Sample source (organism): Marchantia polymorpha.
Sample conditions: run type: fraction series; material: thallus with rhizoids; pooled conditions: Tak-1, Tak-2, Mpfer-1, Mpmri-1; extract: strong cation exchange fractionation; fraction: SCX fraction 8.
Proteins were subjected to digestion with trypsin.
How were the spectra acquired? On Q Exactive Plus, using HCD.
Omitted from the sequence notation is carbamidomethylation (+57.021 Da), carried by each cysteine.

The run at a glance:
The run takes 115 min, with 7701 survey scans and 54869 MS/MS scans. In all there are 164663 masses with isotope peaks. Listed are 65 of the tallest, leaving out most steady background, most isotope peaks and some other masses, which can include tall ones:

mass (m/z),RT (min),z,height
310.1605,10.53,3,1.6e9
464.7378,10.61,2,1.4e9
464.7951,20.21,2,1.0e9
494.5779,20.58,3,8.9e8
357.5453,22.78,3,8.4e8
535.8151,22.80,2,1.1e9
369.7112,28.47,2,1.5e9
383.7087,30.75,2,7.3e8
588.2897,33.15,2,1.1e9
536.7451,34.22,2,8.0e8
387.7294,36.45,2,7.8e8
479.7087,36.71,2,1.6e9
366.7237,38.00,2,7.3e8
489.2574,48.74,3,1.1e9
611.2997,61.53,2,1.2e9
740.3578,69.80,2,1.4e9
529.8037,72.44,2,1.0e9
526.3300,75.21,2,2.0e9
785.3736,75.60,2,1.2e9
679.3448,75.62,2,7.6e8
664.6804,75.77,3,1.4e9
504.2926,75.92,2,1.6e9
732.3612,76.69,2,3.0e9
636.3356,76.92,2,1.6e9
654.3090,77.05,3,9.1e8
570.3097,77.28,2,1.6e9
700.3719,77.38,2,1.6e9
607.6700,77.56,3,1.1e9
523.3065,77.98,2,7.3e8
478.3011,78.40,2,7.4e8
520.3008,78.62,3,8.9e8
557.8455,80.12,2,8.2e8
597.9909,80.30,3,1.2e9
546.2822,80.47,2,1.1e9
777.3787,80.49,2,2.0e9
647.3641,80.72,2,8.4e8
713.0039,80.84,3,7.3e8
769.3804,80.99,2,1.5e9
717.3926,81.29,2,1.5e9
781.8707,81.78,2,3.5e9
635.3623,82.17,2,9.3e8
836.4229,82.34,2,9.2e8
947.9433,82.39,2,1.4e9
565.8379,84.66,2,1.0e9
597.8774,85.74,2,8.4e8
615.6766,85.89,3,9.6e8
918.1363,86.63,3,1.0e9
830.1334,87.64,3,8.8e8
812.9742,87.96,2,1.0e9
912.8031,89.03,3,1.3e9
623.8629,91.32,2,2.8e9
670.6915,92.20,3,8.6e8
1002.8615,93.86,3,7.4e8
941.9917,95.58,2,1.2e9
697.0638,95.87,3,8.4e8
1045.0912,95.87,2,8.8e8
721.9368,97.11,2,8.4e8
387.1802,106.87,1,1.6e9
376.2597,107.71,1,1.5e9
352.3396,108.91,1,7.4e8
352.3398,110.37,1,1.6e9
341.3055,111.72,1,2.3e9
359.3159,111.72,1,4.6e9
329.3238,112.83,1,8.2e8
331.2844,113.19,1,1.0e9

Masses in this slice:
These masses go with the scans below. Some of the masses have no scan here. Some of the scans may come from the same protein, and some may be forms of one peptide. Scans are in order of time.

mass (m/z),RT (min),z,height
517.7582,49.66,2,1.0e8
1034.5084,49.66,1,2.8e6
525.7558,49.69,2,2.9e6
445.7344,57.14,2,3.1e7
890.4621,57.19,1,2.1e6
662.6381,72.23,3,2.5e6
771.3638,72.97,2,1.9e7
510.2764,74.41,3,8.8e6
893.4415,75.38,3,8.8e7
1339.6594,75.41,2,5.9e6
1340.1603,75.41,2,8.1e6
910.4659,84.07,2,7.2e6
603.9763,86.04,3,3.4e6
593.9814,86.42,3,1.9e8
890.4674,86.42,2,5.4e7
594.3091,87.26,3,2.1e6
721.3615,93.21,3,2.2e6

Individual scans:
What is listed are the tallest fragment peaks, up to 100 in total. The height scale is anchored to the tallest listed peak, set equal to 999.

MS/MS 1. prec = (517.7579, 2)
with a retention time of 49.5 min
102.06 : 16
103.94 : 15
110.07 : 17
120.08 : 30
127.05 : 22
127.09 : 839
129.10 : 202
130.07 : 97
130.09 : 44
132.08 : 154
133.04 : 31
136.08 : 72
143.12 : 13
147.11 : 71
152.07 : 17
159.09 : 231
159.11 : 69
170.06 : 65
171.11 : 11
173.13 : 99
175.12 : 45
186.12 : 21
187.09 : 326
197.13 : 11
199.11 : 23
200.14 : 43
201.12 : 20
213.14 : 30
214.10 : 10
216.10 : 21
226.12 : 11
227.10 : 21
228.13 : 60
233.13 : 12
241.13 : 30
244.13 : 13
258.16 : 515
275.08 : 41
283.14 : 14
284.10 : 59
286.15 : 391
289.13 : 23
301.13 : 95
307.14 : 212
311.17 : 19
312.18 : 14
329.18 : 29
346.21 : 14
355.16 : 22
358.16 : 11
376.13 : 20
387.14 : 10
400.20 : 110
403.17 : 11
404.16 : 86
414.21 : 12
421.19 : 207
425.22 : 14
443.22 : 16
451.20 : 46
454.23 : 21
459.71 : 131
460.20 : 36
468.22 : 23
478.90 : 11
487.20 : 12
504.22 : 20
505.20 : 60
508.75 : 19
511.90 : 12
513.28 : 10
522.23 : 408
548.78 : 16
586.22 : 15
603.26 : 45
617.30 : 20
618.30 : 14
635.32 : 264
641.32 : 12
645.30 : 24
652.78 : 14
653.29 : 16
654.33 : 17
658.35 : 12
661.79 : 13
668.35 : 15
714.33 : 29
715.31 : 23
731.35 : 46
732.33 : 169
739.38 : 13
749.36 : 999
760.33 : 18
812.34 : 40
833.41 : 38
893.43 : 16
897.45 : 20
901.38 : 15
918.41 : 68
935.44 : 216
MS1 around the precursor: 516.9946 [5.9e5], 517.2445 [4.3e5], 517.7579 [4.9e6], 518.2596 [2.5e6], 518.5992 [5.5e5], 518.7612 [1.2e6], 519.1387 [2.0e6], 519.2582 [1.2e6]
Plausible peptides:
  VWNLTNCK (confidence 99%)
Peak labels: y6 = 749.36, a2 = 258.16, y4 = 522.23, b2 = 286.15, y5 = 635.32, imm W = 159.09, y7 = 935.44, y2 = 307.14, y3 = 421.19, y1-H2O = 129.10, y6-NH3 = 732.33, y7-NH3(2+) = 459.71, b3 = 400.20, internal WN = 301.13, y3-NH3 = 404.16, y1 = 147.11, y7-NH3 = 918.41, y4-NH3 = 505.20, internal NL = 228.13, y6-H2O = 731.35, y1-NH3 = 130.09, internal NL-CO = 200.14, internal NC = 275.08, imm C(cam) = 133.04, internal NLT = 329.18, y2-H2O = 289.13, y7(2+) = 468.22, internal TN = 216.10, y4-H2O = 504.22, y5-H2O = 617.30, internal TNC = 376.13, p-H2O(2+) = 508.75, internal NLT-H2O = 311.17, internal NLTN = 443.22, internal WNL = 414.21, y3-H2O = 403.17, b4 = 513.28

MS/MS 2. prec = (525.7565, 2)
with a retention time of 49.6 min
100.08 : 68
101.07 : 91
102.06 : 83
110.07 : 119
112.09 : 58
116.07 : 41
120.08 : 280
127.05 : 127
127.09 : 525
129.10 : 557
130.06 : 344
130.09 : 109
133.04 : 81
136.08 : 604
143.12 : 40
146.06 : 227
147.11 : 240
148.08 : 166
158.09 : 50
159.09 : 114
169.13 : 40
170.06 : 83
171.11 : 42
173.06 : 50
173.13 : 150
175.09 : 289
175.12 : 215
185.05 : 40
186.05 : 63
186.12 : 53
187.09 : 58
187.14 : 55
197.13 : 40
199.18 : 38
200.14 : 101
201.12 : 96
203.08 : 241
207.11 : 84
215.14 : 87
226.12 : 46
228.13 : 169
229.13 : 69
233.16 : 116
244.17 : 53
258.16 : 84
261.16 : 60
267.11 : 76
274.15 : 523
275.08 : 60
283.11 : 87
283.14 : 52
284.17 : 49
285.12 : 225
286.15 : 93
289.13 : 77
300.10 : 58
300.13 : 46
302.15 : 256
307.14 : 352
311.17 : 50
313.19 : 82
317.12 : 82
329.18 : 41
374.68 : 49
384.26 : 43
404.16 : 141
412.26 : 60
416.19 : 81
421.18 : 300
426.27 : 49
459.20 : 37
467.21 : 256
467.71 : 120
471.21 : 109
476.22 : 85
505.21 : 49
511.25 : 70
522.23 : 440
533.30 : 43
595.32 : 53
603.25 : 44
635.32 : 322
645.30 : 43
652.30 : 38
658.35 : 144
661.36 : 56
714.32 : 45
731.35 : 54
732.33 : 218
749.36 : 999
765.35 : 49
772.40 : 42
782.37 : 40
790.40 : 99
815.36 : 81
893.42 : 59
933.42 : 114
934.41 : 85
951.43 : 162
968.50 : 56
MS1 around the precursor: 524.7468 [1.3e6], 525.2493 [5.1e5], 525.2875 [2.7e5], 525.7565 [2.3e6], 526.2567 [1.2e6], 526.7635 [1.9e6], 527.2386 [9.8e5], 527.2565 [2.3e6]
Compared with scan 1, this peptide measures about 16.00 Da heavier. Shared peaks include that scan's y1, y2, y3, y4, y5 and y6. Shifted by that mass, divided by the ion's charge: scan 1's b2 to 302.15, b3 to 416.19, y7 to 951.43, y7(2+) to 476.22.
Plausible peptides:
  VW(+15.99)NLTNCK (confidence 75%)
  anything else (confidence 25%)
Peak labels: y6 = 749.36, y1-H2O = 129.10, a2 = 274.15, y4 = 522.23, y2 = 307.14, y5 = 635.32, y3 = 421.18, y7-H2O(2+) = 467.21, b2 = 302.15, y1 = 147.11, y6-NH3 = 732.33, y7 = 951.43, y3-NH3 = 404.16, y7-NH3(2+) = 467.71, y7-H2O = 933.42, imm W = 159.09, y1-NH3 = 130.09, y7(2+) = 476.22, y7-NH3 = 934.41, b3 = 416.19, imm C(cam) = 133.04, y2-H2O = 289.13, y6-H2O = 731.35, internal NLT-H2O = 311.17, y4-NH3 = 505.21, internal NLT = 329.18

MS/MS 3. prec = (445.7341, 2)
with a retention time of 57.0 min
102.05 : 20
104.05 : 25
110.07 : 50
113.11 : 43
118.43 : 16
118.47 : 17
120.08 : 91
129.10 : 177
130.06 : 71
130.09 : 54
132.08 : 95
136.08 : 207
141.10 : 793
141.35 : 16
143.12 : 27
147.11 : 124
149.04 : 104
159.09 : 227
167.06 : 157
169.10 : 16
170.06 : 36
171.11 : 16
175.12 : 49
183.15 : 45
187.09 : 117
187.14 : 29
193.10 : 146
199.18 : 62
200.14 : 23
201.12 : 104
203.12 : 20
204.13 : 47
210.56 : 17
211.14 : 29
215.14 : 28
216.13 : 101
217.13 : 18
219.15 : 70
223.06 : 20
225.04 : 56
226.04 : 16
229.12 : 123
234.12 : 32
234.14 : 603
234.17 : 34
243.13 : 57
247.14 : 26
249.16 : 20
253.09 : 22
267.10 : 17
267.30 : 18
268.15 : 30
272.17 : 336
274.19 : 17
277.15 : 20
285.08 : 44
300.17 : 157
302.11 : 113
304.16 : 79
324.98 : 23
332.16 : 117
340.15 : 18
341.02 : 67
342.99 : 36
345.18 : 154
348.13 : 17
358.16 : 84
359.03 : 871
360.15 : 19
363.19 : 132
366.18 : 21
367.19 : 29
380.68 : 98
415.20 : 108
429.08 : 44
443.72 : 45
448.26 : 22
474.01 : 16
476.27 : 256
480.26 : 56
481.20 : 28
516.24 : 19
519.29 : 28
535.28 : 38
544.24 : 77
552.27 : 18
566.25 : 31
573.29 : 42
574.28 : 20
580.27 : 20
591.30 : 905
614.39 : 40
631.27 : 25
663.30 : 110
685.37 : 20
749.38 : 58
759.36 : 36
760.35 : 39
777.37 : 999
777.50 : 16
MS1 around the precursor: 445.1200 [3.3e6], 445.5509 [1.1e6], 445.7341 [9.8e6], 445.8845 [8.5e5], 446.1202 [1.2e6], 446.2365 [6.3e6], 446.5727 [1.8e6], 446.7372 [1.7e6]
Plausible peptides:
  IWDLESK (confidence 99%)
Peak labels: y6 = 777.37, y5 = 591.30, y2 = 234.14, a2 = 272.17, y4 = 476.27, imm W = 159.09, y1-H2O = 129.10, b2 = 300.17, y3-H2O = 345.18, y3 = 363.19, y1 = 147.11, internal DL = 229.12, internal WD = 302.11, b3 = 415.20, internal DL-CO = 201.12, y2-H2O = 216.13, y6-NH3(2+) = 380.68, internal DLE = 358.16, internal WDLE = 544.24, internal LE = 243.13, y1-NH3 = 130.09, y5-H2O = 573.29, y6-NH3 = 760.35, y6-H2O = 759.36, internal LE-CO = 215.14, imm E = 102.05, internal DLE-H2O = 340.15, y2-H2O iso1 = 217.13

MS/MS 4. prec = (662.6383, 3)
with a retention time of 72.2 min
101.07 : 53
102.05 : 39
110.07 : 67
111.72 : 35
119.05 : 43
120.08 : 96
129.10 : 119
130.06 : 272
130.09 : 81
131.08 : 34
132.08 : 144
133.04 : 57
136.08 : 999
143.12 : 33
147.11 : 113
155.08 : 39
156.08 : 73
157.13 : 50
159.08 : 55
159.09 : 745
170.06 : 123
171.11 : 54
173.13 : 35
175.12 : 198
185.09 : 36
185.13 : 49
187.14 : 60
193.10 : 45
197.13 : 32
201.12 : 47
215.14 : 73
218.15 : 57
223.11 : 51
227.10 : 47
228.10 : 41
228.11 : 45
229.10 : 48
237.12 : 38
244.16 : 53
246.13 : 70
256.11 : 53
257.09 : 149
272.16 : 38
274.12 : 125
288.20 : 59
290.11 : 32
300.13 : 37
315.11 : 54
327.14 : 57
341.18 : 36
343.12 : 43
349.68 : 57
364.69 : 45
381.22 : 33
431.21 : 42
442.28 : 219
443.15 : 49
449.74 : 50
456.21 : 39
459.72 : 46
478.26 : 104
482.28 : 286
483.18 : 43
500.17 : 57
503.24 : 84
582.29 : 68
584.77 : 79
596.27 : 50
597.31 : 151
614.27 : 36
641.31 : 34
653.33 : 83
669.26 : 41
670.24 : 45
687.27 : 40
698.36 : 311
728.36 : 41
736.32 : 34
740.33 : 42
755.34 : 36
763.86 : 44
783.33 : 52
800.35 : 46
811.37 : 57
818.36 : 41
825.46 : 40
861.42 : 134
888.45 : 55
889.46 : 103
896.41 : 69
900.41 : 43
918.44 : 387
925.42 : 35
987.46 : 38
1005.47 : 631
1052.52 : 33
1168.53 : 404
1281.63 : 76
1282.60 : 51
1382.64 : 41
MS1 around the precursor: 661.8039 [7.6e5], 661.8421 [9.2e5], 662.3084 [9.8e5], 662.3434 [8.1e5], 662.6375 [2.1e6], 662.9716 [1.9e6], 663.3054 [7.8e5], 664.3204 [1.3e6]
Plausible peptides:
  WSADGSTLYSGYTDGHIR (confidence 99%)
Peak labels: imm Y = 136.08, imm W = 159.09, y9 = 1005.47, y10 = 1168.53, y8 = 918.44, y6 = 698.36, y4 = 482.28, y1 = 175.12, y5 = 597.31, y7 = 861.42, b2 = 274.12, y9(2+) = 503.24, y10(2+) = 584.77, y11 = 1281.63, internal TL = 215.14, a2 = 246.13, imm H = 110.07, internal TL-CO = 187.14, y2 = 288.20, b3-H2O = 327.14, y6(2+) = 349.68, internal SA = 159.08, b2-H2O = 256.11, y8(2+) = 459.72, b8-H2O = 800.35, y14(2+) = 763.86, y17(2+) = 900.41, y7(2+) = 431.21, b8 = 818.36, b7-H2O = 687.27, y9-H2O = 987.46, y14-NH3(2+) = 755.34, y11(2+) = 641.31, internal SA-CO = 131.08, internal TL-H2O = 197.13

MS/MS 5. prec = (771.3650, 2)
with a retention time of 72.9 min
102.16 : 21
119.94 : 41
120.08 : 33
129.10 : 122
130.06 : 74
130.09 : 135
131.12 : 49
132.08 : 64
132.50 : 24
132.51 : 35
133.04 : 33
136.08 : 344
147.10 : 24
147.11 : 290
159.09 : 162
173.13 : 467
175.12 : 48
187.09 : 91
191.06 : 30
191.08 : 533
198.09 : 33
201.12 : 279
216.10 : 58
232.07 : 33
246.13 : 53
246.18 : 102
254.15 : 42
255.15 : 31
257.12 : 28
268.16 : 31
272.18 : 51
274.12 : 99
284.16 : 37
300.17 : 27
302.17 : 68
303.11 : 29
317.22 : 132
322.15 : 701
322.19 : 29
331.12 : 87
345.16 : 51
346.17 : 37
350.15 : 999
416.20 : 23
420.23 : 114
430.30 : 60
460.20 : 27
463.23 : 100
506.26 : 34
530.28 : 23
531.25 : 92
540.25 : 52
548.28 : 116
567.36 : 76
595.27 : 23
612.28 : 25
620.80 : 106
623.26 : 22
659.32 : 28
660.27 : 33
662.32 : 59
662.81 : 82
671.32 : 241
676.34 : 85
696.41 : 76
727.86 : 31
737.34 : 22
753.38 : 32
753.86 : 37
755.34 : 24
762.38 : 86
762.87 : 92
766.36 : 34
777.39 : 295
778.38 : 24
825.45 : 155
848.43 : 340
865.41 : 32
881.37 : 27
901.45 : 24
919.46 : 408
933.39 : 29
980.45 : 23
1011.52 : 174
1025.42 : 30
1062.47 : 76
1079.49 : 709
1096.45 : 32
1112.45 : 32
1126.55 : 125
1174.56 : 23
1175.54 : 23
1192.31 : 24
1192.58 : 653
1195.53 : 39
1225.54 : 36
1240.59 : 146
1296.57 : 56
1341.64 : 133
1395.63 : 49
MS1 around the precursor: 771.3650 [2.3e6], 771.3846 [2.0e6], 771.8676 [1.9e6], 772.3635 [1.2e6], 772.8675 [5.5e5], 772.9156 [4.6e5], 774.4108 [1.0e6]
Plausible peptides:
  YWLCAATQQCIK (confidence 99%)
Peak labels: b2 = 350.15, y9 = 1079.49, a2 = 322.15, y10 = 1192.58, y8 = 919.46, imm Y = 136.08, y7 = 848.43, y6 = 777.39, y1 = 147.11, imm W = 159.09, y1-NH3 = 130.09, y1-H2O = 129.10, y4 = 548.28, y3 = 420.23, b3 = 463.23, internal LC = 274.12, y9-H2O(2+) = 531.25, y5 = 676.34, y9-NH3 = 1062.47, internal LC-CO = 246.13, y9(2+) = 540.25, internal WL-CO = 272.18, internal LCA = 345.16, b11 = 1395.63, imm C(cam) = 133.04, internal CA = 232.07, internal CAA = 303.11, y5-NH3 = 659.32, internal QQ = 257.12, internal WLC = 460.20, internal WL = 300.17, y8-H2O = 901.45, internal LCAA = 416.20, y4-H2O = 530.28, y10-NH3 = 1175.54, y10-H2O = 1174.56
Probably co-isolated: SLTNDWEEHLAVK, 2+, precursor 771.38. Ions: b2 = 201.12, y2 = 246.18, b3 = 302.17, y3 = 317.22, y4 = 430.30, y5 = 567.36, y7 = 825.45, y8 = 1011.52, y9 = 1126.55, b10 = 1225.54, y10 = 1240.59, y11 = 1341.64

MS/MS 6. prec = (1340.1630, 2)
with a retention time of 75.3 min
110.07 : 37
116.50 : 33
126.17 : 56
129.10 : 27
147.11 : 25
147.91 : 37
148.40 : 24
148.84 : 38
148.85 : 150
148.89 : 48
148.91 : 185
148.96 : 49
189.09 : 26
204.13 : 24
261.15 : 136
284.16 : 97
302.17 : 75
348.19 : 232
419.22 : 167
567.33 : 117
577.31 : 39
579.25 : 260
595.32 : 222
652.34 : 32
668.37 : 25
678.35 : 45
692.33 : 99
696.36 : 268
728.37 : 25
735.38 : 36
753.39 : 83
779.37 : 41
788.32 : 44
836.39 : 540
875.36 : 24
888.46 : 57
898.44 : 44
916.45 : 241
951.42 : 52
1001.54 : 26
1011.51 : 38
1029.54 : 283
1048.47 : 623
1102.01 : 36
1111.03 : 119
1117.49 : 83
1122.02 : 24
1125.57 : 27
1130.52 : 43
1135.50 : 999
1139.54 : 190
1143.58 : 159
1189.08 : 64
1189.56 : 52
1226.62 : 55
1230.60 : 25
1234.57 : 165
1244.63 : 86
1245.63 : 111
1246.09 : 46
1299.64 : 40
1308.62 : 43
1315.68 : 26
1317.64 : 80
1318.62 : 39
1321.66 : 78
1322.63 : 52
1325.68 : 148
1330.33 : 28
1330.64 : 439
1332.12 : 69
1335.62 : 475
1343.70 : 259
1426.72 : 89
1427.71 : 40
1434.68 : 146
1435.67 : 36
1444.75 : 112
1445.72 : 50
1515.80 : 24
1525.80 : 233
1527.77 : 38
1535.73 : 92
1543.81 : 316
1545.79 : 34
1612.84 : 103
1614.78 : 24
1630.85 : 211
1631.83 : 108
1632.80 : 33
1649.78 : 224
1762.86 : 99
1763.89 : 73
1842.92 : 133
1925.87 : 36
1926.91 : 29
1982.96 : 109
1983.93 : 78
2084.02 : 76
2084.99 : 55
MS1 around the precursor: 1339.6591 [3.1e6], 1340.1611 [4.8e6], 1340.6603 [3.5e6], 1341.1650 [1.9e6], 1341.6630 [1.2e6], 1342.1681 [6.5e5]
Plausible peptides:
  TSLVGHTGYINTVTVSPDGSLCASGGK selected as M+1 (confidence 99%)
Peak labels: y12 = 1135.50, y11 = 1048.47, y9 = 836.39, y14 = 1335.62, p-H2O(2+) = 1330.64, b15 = 1543.81, b10 = 1029.54, b7 = 696.36, y6 = 579.25, b13 = 1343.70, b9 = 916.45, b15-H2O = 1525.80, y4 = 348.19, y17 = 1649.78, b6 = 595.32, b16 = 1630.85, y23(2+) = 1139.54, y5 = 419.22, y13 = 1234.57, b11 = 1143.58, b13-H2O = 1325.68, y15 = 1434.68, y3 = 261.15, b18 = 1842.92, y22(2+) = 1111.03, a6 = 567.33, b14 = 1444.75, y25(2+) = 1245.63, y20 = 1982.96, b16-H2O = 1612.84, y18 = 1762.86, y7 = 692.33, b3-H2O = 284.16, y16 = 1535.73, b14-H2O = 1426.72, b12 = 1244.63, y12-H2O = 1117.49, b8 = 753.39, b3 = 302.17, y24(2+) = 1189.08, a9 = 888.46, b12-H2O = 1226.62, y10 = 951.42, b7-H2O = 678.35, b9-H2O = 898.44, y23-H2O(2+) = 1130.52, y8 = 779.37, b14-NH3 = 1427.71, b6-H2O = 577.31, b10-H2O = 1011.51, imm H = 110.07, b8-H2O = 735.38, b11-H2O = 1125.57, y1-H2O = 129.10, b2 = 189.09, a10 = 1001.54, a7 = 668.37, y1 = 147.11, y2 = 204.13, b22-NH3(2+) = 1122.02

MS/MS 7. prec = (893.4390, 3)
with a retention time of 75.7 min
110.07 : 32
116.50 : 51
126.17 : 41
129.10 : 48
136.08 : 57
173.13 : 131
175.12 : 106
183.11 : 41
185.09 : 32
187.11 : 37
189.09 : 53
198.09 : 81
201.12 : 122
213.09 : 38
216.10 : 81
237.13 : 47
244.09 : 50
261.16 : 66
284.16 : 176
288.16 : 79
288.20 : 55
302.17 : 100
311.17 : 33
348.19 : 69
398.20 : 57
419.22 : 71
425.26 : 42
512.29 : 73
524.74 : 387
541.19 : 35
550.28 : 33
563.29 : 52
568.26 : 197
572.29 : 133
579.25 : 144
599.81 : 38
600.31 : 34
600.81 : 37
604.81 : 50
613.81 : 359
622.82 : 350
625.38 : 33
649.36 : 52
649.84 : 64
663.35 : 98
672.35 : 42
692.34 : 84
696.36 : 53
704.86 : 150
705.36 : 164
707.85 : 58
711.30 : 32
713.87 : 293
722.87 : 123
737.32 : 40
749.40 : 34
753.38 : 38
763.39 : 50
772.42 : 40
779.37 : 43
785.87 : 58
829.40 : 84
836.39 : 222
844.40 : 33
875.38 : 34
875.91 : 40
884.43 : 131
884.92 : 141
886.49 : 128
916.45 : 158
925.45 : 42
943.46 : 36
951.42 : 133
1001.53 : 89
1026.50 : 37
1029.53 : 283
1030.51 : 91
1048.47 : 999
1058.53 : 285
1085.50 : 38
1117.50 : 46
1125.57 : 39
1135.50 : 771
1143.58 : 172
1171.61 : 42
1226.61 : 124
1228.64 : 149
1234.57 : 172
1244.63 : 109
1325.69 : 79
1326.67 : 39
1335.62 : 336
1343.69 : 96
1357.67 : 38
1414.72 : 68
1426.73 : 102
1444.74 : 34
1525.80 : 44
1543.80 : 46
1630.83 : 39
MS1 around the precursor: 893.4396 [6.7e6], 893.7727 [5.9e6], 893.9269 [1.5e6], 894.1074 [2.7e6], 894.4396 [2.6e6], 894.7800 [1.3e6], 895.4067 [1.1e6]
Plausible peptides:
  TSLVGHTGYINTVTVSPDGSLCASGGK (confidence 99%)
Peak labels: y11 = 1048.47, y12 = 1135.50, y11(2+) = 524.74, b12-H2O(2+) = 613.81, b12(2+) = 622.82, y14 = 1335.62, b14-H2O(2+) = 713.87, b10 = 1029.53, y9 = 836.39, y12(2+) = 568.26, b3-H2O = 284.16, y13 = 1234.57, b11 = 1143.58, b9 = 916.45, y6 = 579.25, y10 = 951.42, b11(2+) = 572.29, internal SL-CO = 173.13, b12-H2O = 1226.61, b14(2+) = 722.87, internal SL = 201.12, b12 = 1244.63, b14-H2O = 1426.73, b3 = 302.17, b13-H2O(2+) = 663.35, b13 = 1343.69, y7 = 692.34, internal NT-H2O = 198.09, internal NT = 216.10, internal TVS = 288.16, b13-H2O = 1325.69, y5 = 419.22, y4 = 348.19, y3 = 261.16, imm Y = 136.08, b7 = 696.36, b2 = 189.09, b11-H2O(2+) = 563.29, y1-H2O = 129.10, b15 = 1543.80, y12-H2O = 1117.50, b15-H2O = 1525.80, y8 = 779.37, b13(2+) = 672.35, internal SL-H2O = 183.11, b13-NH3 = 1326.67, b16 = 1630.83, b11-H2O = 1125.57, b8 = 753.38, internal PD = 213.09, y2-NH3 = 187.11, b14 = 1444.74, internal SP = 185.09, imm H = 110.07

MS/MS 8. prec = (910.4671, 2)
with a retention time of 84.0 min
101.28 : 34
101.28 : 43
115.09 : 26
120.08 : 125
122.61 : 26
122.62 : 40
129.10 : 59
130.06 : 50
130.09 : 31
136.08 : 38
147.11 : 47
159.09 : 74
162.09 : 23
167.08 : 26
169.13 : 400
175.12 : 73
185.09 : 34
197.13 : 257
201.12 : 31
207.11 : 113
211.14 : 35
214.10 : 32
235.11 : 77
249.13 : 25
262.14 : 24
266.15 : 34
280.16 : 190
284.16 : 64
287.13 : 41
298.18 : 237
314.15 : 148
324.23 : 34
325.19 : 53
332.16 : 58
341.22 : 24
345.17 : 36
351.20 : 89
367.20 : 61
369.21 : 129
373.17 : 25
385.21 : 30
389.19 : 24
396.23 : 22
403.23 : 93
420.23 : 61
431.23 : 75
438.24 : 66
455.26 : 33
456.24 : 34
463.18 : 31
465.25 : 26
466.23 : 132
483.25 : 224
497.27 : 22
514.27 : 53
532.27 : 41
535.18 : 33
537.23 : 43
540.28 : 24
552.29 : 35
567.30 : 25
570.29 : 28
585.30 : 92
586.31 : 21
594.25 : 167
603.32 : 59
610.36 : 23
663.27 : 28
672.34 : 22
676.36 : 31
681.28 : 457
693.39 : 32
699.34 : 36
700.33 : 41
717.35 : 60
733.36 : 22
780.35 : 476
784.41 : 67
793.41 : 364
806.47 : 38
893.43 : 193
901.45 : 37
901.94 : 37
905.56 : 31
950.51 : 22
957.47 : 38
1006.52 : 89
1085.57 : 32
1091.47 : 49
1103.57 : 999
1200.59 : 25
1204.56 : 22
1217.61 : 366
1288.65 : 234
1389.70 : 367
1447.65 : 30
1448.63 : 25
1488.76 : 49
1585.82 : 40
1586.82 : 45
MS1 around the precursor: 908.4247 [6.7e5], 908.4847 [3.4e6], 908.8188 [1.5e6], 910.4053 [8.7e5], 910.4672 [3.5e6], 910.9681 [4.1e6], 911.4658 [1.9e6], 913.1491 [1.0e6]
Plausible peptides:
  FSPVTANPLIVSGGW(+31.99)DK (confidence 90%)
Peak labels: y10 = 1103.57, y7 = 780.35, y6 = 681.28, internal PV-CO = 169.13, y13 = 1389.70, y11 = 1217.61, y15(2+) = 793.41, internal PV = 197.13, internal PVT = 298.18, y12 = 1288.65, internal PVTAN = 483.25, y8 = 893.43, internal PVT-H2O = 280.16, y5 = 594.25, b3-H2O = 314.15, internal PVTA = 369.21, imm F = 120.08, a2 = 207.11, a4 = 403.23, b6-H2O = 585.30, y9 = 1006.52, b2 = 235.11, b4 = 431.23, imm W = 159.09, y15-H2O(2+) = 784.41, internal SPV = 284.16, b7 = 717.35, y1-H2O = 129.10, b6 = 603.32, b3 = 332.16, b5-H2O = 514.27, internal NPL = 325.19, y14 = 1488.76, y1 = 147.11, y15 iso1 = 1586.82, y4 = 537.23, b7-NH3 = 700.33, b5 = 532.27, internal TAN = 287.13, y15 = 1585.82, b7-H2O = 699.34, y10(2+) = 552.29, internal PL = 211.14, internal PLI = 324.23, internal SP = 185.09, y10-H2O = 1085.57, internal VT = 201.12, y1-NH3 = 130.09, y3-NH3 = 463.18, internal SPVT = 385.21, y6-H2O = 663.27, internal SP-H2O = 167.08, y11-NH3 = 1200.59, y2 = 262.14

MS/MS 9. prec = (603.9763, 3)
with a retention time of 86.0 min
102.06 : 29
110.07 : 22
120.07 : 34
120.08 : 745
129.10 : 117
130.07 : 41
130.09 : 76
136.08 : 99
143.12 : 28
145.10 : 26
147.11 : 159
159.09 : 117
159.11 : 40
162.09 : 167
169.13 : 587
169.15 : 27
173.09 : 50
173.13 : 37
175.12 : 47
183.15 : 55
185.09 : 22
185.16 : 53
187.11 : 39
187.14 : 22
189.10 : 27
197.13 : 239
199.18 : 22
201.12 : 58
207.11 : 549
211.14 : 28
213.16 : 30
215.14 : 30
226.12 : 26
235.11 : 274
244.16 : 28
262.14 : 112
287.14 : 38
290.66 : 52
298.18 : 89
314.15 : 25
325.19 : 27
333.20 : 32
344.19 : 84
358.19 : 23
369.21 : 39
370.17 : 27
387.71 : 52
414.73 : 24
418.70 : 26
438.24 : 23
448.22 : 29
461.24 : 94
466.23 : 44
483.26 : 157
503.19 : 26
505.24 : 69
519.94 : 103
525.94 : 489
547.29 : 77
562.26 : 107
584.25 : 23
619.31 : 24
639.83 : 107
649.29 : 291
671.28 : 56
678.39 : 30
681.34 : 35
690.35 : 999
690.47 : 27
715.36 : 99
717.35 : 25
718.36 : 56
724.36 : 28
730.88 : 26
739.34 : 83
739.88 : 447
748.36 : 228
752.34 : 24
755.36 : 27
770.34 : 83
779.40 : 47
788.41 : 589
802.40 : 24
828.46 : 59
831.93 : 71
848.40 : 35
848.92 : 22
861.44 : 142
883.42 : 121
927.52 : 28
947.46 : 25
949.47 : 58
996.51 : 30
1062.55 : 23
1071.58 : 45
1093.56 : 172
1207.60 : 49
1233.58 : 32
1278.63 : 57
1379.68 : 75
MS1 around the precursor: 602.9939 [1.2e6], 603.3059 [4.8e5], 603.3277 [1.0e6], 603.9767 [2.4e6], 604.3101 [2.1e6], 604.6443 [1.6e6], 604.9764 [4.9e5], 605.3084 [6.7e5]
Plausible peptides: none found

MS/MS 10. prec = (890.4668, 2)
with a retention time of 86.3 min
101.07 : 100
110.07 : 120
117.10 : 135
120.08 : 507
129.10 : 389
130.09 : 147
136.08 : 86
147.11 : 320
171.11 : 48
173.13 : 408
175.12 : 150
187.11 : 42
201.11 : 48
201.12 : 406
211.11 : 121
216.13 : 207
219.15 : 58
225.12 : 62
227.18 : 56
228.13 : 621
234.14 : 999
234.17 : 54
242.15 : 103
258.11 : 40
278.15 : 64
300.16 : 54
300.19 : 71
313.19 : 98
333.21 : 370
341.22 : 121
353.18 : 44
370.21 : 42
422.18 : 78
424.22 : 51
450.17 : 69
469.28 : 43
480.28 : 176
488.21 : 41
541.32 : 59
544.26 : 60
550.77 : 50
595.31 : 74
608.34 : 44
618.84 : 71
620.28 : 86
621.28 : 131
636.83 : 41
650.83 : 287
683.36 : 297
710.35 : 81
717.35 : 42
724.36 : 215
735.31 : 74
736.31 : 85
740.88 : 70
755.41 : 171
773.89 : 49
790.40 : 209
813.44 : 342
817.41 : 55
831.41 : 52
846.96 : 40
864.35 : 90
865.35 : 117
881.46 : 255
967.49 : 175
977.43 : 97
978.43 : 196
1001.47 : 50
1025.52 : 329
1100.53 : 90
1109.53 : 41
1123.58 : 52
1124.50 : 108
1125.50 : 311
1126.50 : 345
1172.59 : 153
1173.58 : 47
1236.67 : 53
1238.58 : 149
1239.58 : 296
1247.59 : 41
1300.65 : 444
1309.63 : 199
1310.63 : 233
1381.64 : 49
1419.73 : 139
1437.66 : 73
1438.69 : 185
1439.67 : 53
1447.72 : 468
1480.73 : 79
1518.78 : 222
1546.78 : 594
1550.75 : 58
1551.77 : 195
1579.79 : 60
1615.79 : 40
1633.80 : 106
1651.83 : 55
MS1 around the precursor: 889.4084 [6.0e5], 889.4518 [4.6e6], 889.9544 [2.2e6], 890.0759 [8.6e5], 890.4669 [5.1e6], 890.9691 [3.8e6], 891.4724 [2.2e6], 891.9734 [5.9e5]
Plausible peptides:
  SIVDELRPDFQFVSK (confidence 99%)
Peak labels: y2 = 234.14, b13 = 1546.78, imm F = 120.08, b12 = 1447.72, b11 = 1300.65, a2 = 173.13, b2 = 201.12, y1-H2O = 129.10, y3 = 333.21, b7 = 813.44, b9 = 1025.52, y1 = 147.11, y11(2+) = 683.36, b11(2+) = 650.83, p-H2O(2+) = 881.46, a13 = 1518.78, b12(2+) = 724.36, y13(2+) = 790.40, y2-H2O = 216.13, y4 = 480.28, y8 = 967.49, y6 = 755.41, b10 = 1172.59, y1-NH3 = 130.09, a12 = 1419.73, imm Q = 101.07, y12 = 1480.73, b3 = 300.19, y10(2+) = 618.84, y12(2+) = 740.88, y13 = 1579.79, b5 = 544.26, b14(2+) = 817.41, y10 = 1236.67, y9 = 1123.58, b13(2+) = 773.89, y5 = 608.34, internal VS = 187.11, internal PDFQ = 488.21

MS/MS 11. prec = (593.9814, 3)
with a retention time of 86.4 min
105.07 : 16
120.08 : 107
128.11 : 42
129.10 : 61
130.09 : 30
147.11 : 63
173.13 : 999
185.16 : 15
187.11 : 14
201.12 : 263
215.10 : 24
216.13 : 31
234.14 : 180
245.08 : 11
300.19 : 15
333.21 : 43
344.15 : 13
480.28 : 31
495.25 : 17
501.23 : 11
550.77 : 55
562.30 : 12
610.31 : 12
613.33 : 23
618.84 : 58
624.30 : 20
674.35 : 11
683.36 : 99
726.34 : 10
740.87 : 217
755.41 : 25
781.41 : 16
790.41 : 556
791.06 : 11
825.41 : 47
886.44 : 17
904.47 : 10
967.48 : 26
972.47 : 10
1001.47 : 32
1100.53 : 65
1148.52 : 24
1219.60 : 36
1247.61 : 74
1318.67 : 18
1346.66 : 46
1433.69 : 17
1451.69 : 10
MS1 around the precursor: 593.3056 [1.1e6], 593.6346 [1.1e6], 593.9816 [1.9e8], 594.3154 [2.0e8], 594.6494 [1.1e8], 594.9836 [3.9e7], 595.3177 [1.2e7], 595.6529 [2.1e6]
The same neutral mass as scan 10, at another charge and at about the same time. Shared peaks include that scan's y3, y4, y6, y8, y10(2+), y11(2+), y12(2+) and y13(2+).
Plausible peptides:
  SIVDELRPDFQFVSK (confidence 99%)
Peak labels: a2 = 173.13, y13(2+) = 790.41, b2 = 201.12, y12(2+) = 740.87, y2 = 234.14, imm F = 120.08, y11(2+) = 683.36, y1 = 147.11, y1-H2O = 129.10, y10(2+) = 618.84, y3 = 333.21, y2-H2O = 216.13, y4 = 480.28, y1-NH3 = 130.09, y8 = 967.48, y6 = 755.41, internal VD = 215.10, y13-H2O(2+) = 781.41, b3 = 300.19, internal VS = 187.11, internal VDE = 344.15, y9(2+) = 562.30, y11-H2O(2+) = 674.35, internal DE = 245.08

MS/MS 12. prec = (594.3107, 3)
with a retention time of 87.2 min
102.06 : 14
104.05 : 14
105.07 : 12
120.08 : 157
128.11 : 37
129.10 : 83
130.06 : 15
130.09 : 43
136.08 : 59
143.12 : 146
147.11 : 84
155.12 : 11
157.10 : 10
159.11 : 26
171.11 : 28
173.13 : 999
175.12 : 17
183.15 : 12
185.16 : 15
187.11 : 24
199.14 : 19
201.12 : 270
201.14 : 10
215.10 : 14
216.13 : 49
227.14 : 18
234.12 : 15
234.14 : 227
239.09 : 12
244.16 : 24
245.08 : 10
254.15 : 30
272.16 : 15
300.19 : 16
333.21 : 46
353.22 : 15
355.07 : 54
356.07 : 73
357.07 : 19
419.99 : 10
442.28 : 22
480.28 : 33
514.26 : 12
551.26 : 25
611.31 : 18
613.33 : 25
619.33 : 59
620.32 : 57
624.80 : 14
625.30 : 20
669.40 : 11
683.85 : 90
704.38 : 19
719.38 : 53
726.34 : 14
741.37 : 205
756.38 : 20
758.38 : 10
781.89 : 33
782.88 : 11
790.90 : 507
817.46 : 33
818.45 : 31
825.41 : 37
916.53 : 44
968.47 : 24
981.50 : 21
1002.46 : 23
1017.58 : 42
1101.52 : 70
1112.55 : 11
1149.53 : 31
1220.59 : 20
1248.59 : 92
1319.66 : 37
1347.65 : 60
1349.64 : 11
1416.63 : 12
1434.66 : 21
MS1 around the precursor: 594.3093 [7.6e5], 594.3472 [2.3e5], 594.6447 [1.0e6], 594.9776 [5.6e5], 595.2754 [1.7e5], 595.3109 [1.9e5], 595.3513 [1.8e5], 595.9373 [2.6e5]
Compared with scan 11, the neutral mass is about 0.99 Da heavier. The peaks in common include scan 11's b2, b3, y1, y2, y3 and y4. Shifted by that mass, divided by the ion's charge: that scan's y6 to 756.38, y8 to 968.47, y10(2+) to 619.33, y11(2+) to 683.85, y12(2+) to 741.37.
Plausible peptides:
  SIVDELRPDFQ(+0.98)FVSK (confidence 95%)
Peak labels: a2 = 173.13, y13(2+) = 790.90, b2 = 201.12, y2 = 234.14, y12(2+) = 741.37, imm F = 120.08, y11(2+) = 683.85, y1 = 147.11, y1-H2O = 129.10, y10(2+) = 619.33, y2-H2O = 216.13, y3 = 333.21, y1-NH3 = 130.09, y13-H2O(2+) = 781.89, y4 = 480.28, internal VS-CO = 159.11, internal VS = 187.11, y8 = 968.47, y6 = 756.38, b3 = 300.19, internal VD = 215.10, imm E = 102.06, internal DELR = 514.26, internal DE = 245.08

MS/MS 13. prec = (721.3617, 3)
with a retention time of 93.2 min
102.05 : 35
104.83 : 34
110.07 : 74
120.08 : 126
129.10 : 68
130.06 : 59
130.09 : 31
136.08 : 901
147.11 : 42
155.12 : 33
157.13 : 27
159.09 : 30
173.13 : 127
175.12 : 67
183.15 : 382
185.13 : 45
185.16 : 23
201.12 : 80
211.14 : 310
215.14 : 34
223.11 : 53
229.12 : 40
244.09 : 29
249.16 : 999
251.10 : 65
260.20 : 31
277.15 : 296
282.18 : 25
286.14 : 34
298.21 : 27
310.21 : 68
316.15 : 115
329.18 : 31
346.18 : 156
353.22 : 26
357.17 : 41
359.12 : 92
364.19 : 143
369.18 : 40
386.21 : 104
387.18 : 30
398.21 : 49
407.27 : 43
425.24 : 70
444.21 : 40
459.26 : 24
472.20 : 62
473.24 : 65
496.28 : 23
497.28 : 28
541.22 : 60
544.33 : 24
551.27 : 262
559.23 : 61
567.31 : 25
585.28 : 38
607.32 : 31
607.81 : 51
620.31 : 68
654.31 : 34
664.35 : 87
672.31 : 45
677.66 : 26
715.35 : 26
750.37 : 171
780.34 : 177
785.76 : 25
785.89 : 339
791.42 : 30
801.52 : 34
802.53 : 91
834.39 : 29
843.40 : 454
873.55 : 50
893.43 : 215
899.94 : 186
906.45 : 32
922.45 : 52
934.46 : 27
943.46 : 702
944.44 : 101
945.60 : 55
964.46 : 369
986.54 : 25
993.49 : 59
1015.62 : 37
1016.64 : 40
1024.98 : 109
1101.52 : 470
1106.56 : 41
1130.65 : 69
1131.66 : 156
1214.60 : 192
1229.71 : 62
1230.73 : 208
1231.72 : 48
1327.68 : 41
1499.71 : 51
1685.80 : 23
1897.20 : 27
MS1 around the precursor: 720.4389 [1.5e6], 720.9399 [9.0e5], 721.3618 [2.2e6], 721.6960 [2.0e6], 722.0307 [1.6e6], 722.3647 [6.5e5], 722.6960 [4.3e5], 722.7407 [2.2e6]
Plausible peptides:
  LYSLDAGDIIHALCFSPNR (confidence 99%)
Peak labels: a2 = 249.16, imm Y = 136.08, y17(2+) = 943.46, y9 = 1101.52, y15(2+) = 843.40, y8 = 964.46, y14(2+) = 785.89, b2 = 277.15, y9(2+) = 551.27, y7 = 893.43, y10 = 1214.60, y16(2+) = 899.94, y6 = 780.34, y13(2+) = 750.37, b3-H2O = 346.18, b3 = 364.19, internal SL-CO = 173.13, imm F = 120.08, internal SLD = 316.15, y18(2+) = 1024.98, y3 = 386.21, internal DAGD = 359.12, y11(2+) = 664.35, internal SL = 201.12, imm H = 110.07, y5 = 620.31, y1 = 175.12, internal YS = 251.10, y4 = 473.24, internal YS-CO = 223.11, y10(2+) = 607.81, internal AL = 185.13, y11 = 1327.68, internal LDAG = 357.17, y3-NH3 = 369.18, internal LD = 229.12, internal GDI = 286.14, internal SLDA = 387.18, internal DAG = 244.09, y15-H2O(2+) = 834.39, y17-H2O(2+) = 934.46, internal AL-CO = 157.13, p-H2O(3+) = 715.35, b4-H2O = 459.26, y15 = 1685.80

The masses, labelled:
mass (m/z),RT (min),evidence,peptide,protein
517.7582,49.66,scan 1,VWNLTNCK,Uncharacterized protein (A0A176W725)
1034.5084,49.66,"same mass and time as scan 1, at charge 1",VWNLTNCK,Uncharacterized protein (A0A176W725)
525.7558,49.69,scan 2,VW(+15.99)NLTNCK (uncertain),"Uncharacterized protein (A0A176W725), if the peptide is right"
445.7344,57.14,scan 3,IWDLESK,Uncharacterized protein (A0A176W725)
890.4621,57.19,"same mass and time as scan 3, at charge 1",IWDLESK,Uncharacterized protein (A0A176W725)
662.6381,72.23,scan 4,WSADGSTLYSGYTDGHIR,Uncharacterized protein (A0A176W725)
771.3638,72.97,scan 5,YWLCAATQQCIK,Uncharacterized protein (A0A176W725)
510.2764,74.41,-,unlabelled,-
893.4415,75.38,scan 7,TSLVGHTGYINTVTVSPDGSLCASGGK,Uncharacterized protein (A0A176W725)
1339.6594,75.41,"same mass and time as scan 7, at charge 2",TSLVGHTGYINTVTVSPDGSLCASGGK,Uncharacterized protein (A0A176W725)
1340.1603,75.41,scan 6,TSLVGHTGYINTVTVSPDGSLCASGGK selected as M+1,Uncharacterized protein (A0A176W725)
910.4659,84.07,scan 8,FSPVTANPLIVSGGW(+31.99)DK,Uncharacterized protein (A0A176W725)
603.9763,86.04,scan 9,unlabelled,-
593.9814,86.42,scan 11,SIVDELRPDFQFVSK,Uncharacterized protein (A0A176W725)
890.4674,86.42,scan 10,SIVDELRPDFQFVSK,Uncharacterized protein (A0A176W725)
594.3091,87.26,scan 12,SIVDELRPDFQ(+0.98)FVSK,Uncharacterized protein (A0A176W725)
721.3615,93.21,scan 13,LYSLDAGDIIHALCFSPNR,Uncharacterized protein (A0A176W725)

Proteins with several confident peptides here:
- Scans 1, 3, 4, 5, 6, 7, 8, 10, 11, 12 and 13: 8 peptides of Uncharacterized protein (AXG93_3096s1080, A0A176W725). These scans cover residues 157-173, 177-184, 187-213, 228-280 and 292-309 of its 316 residues. Scan 2 may belong here too.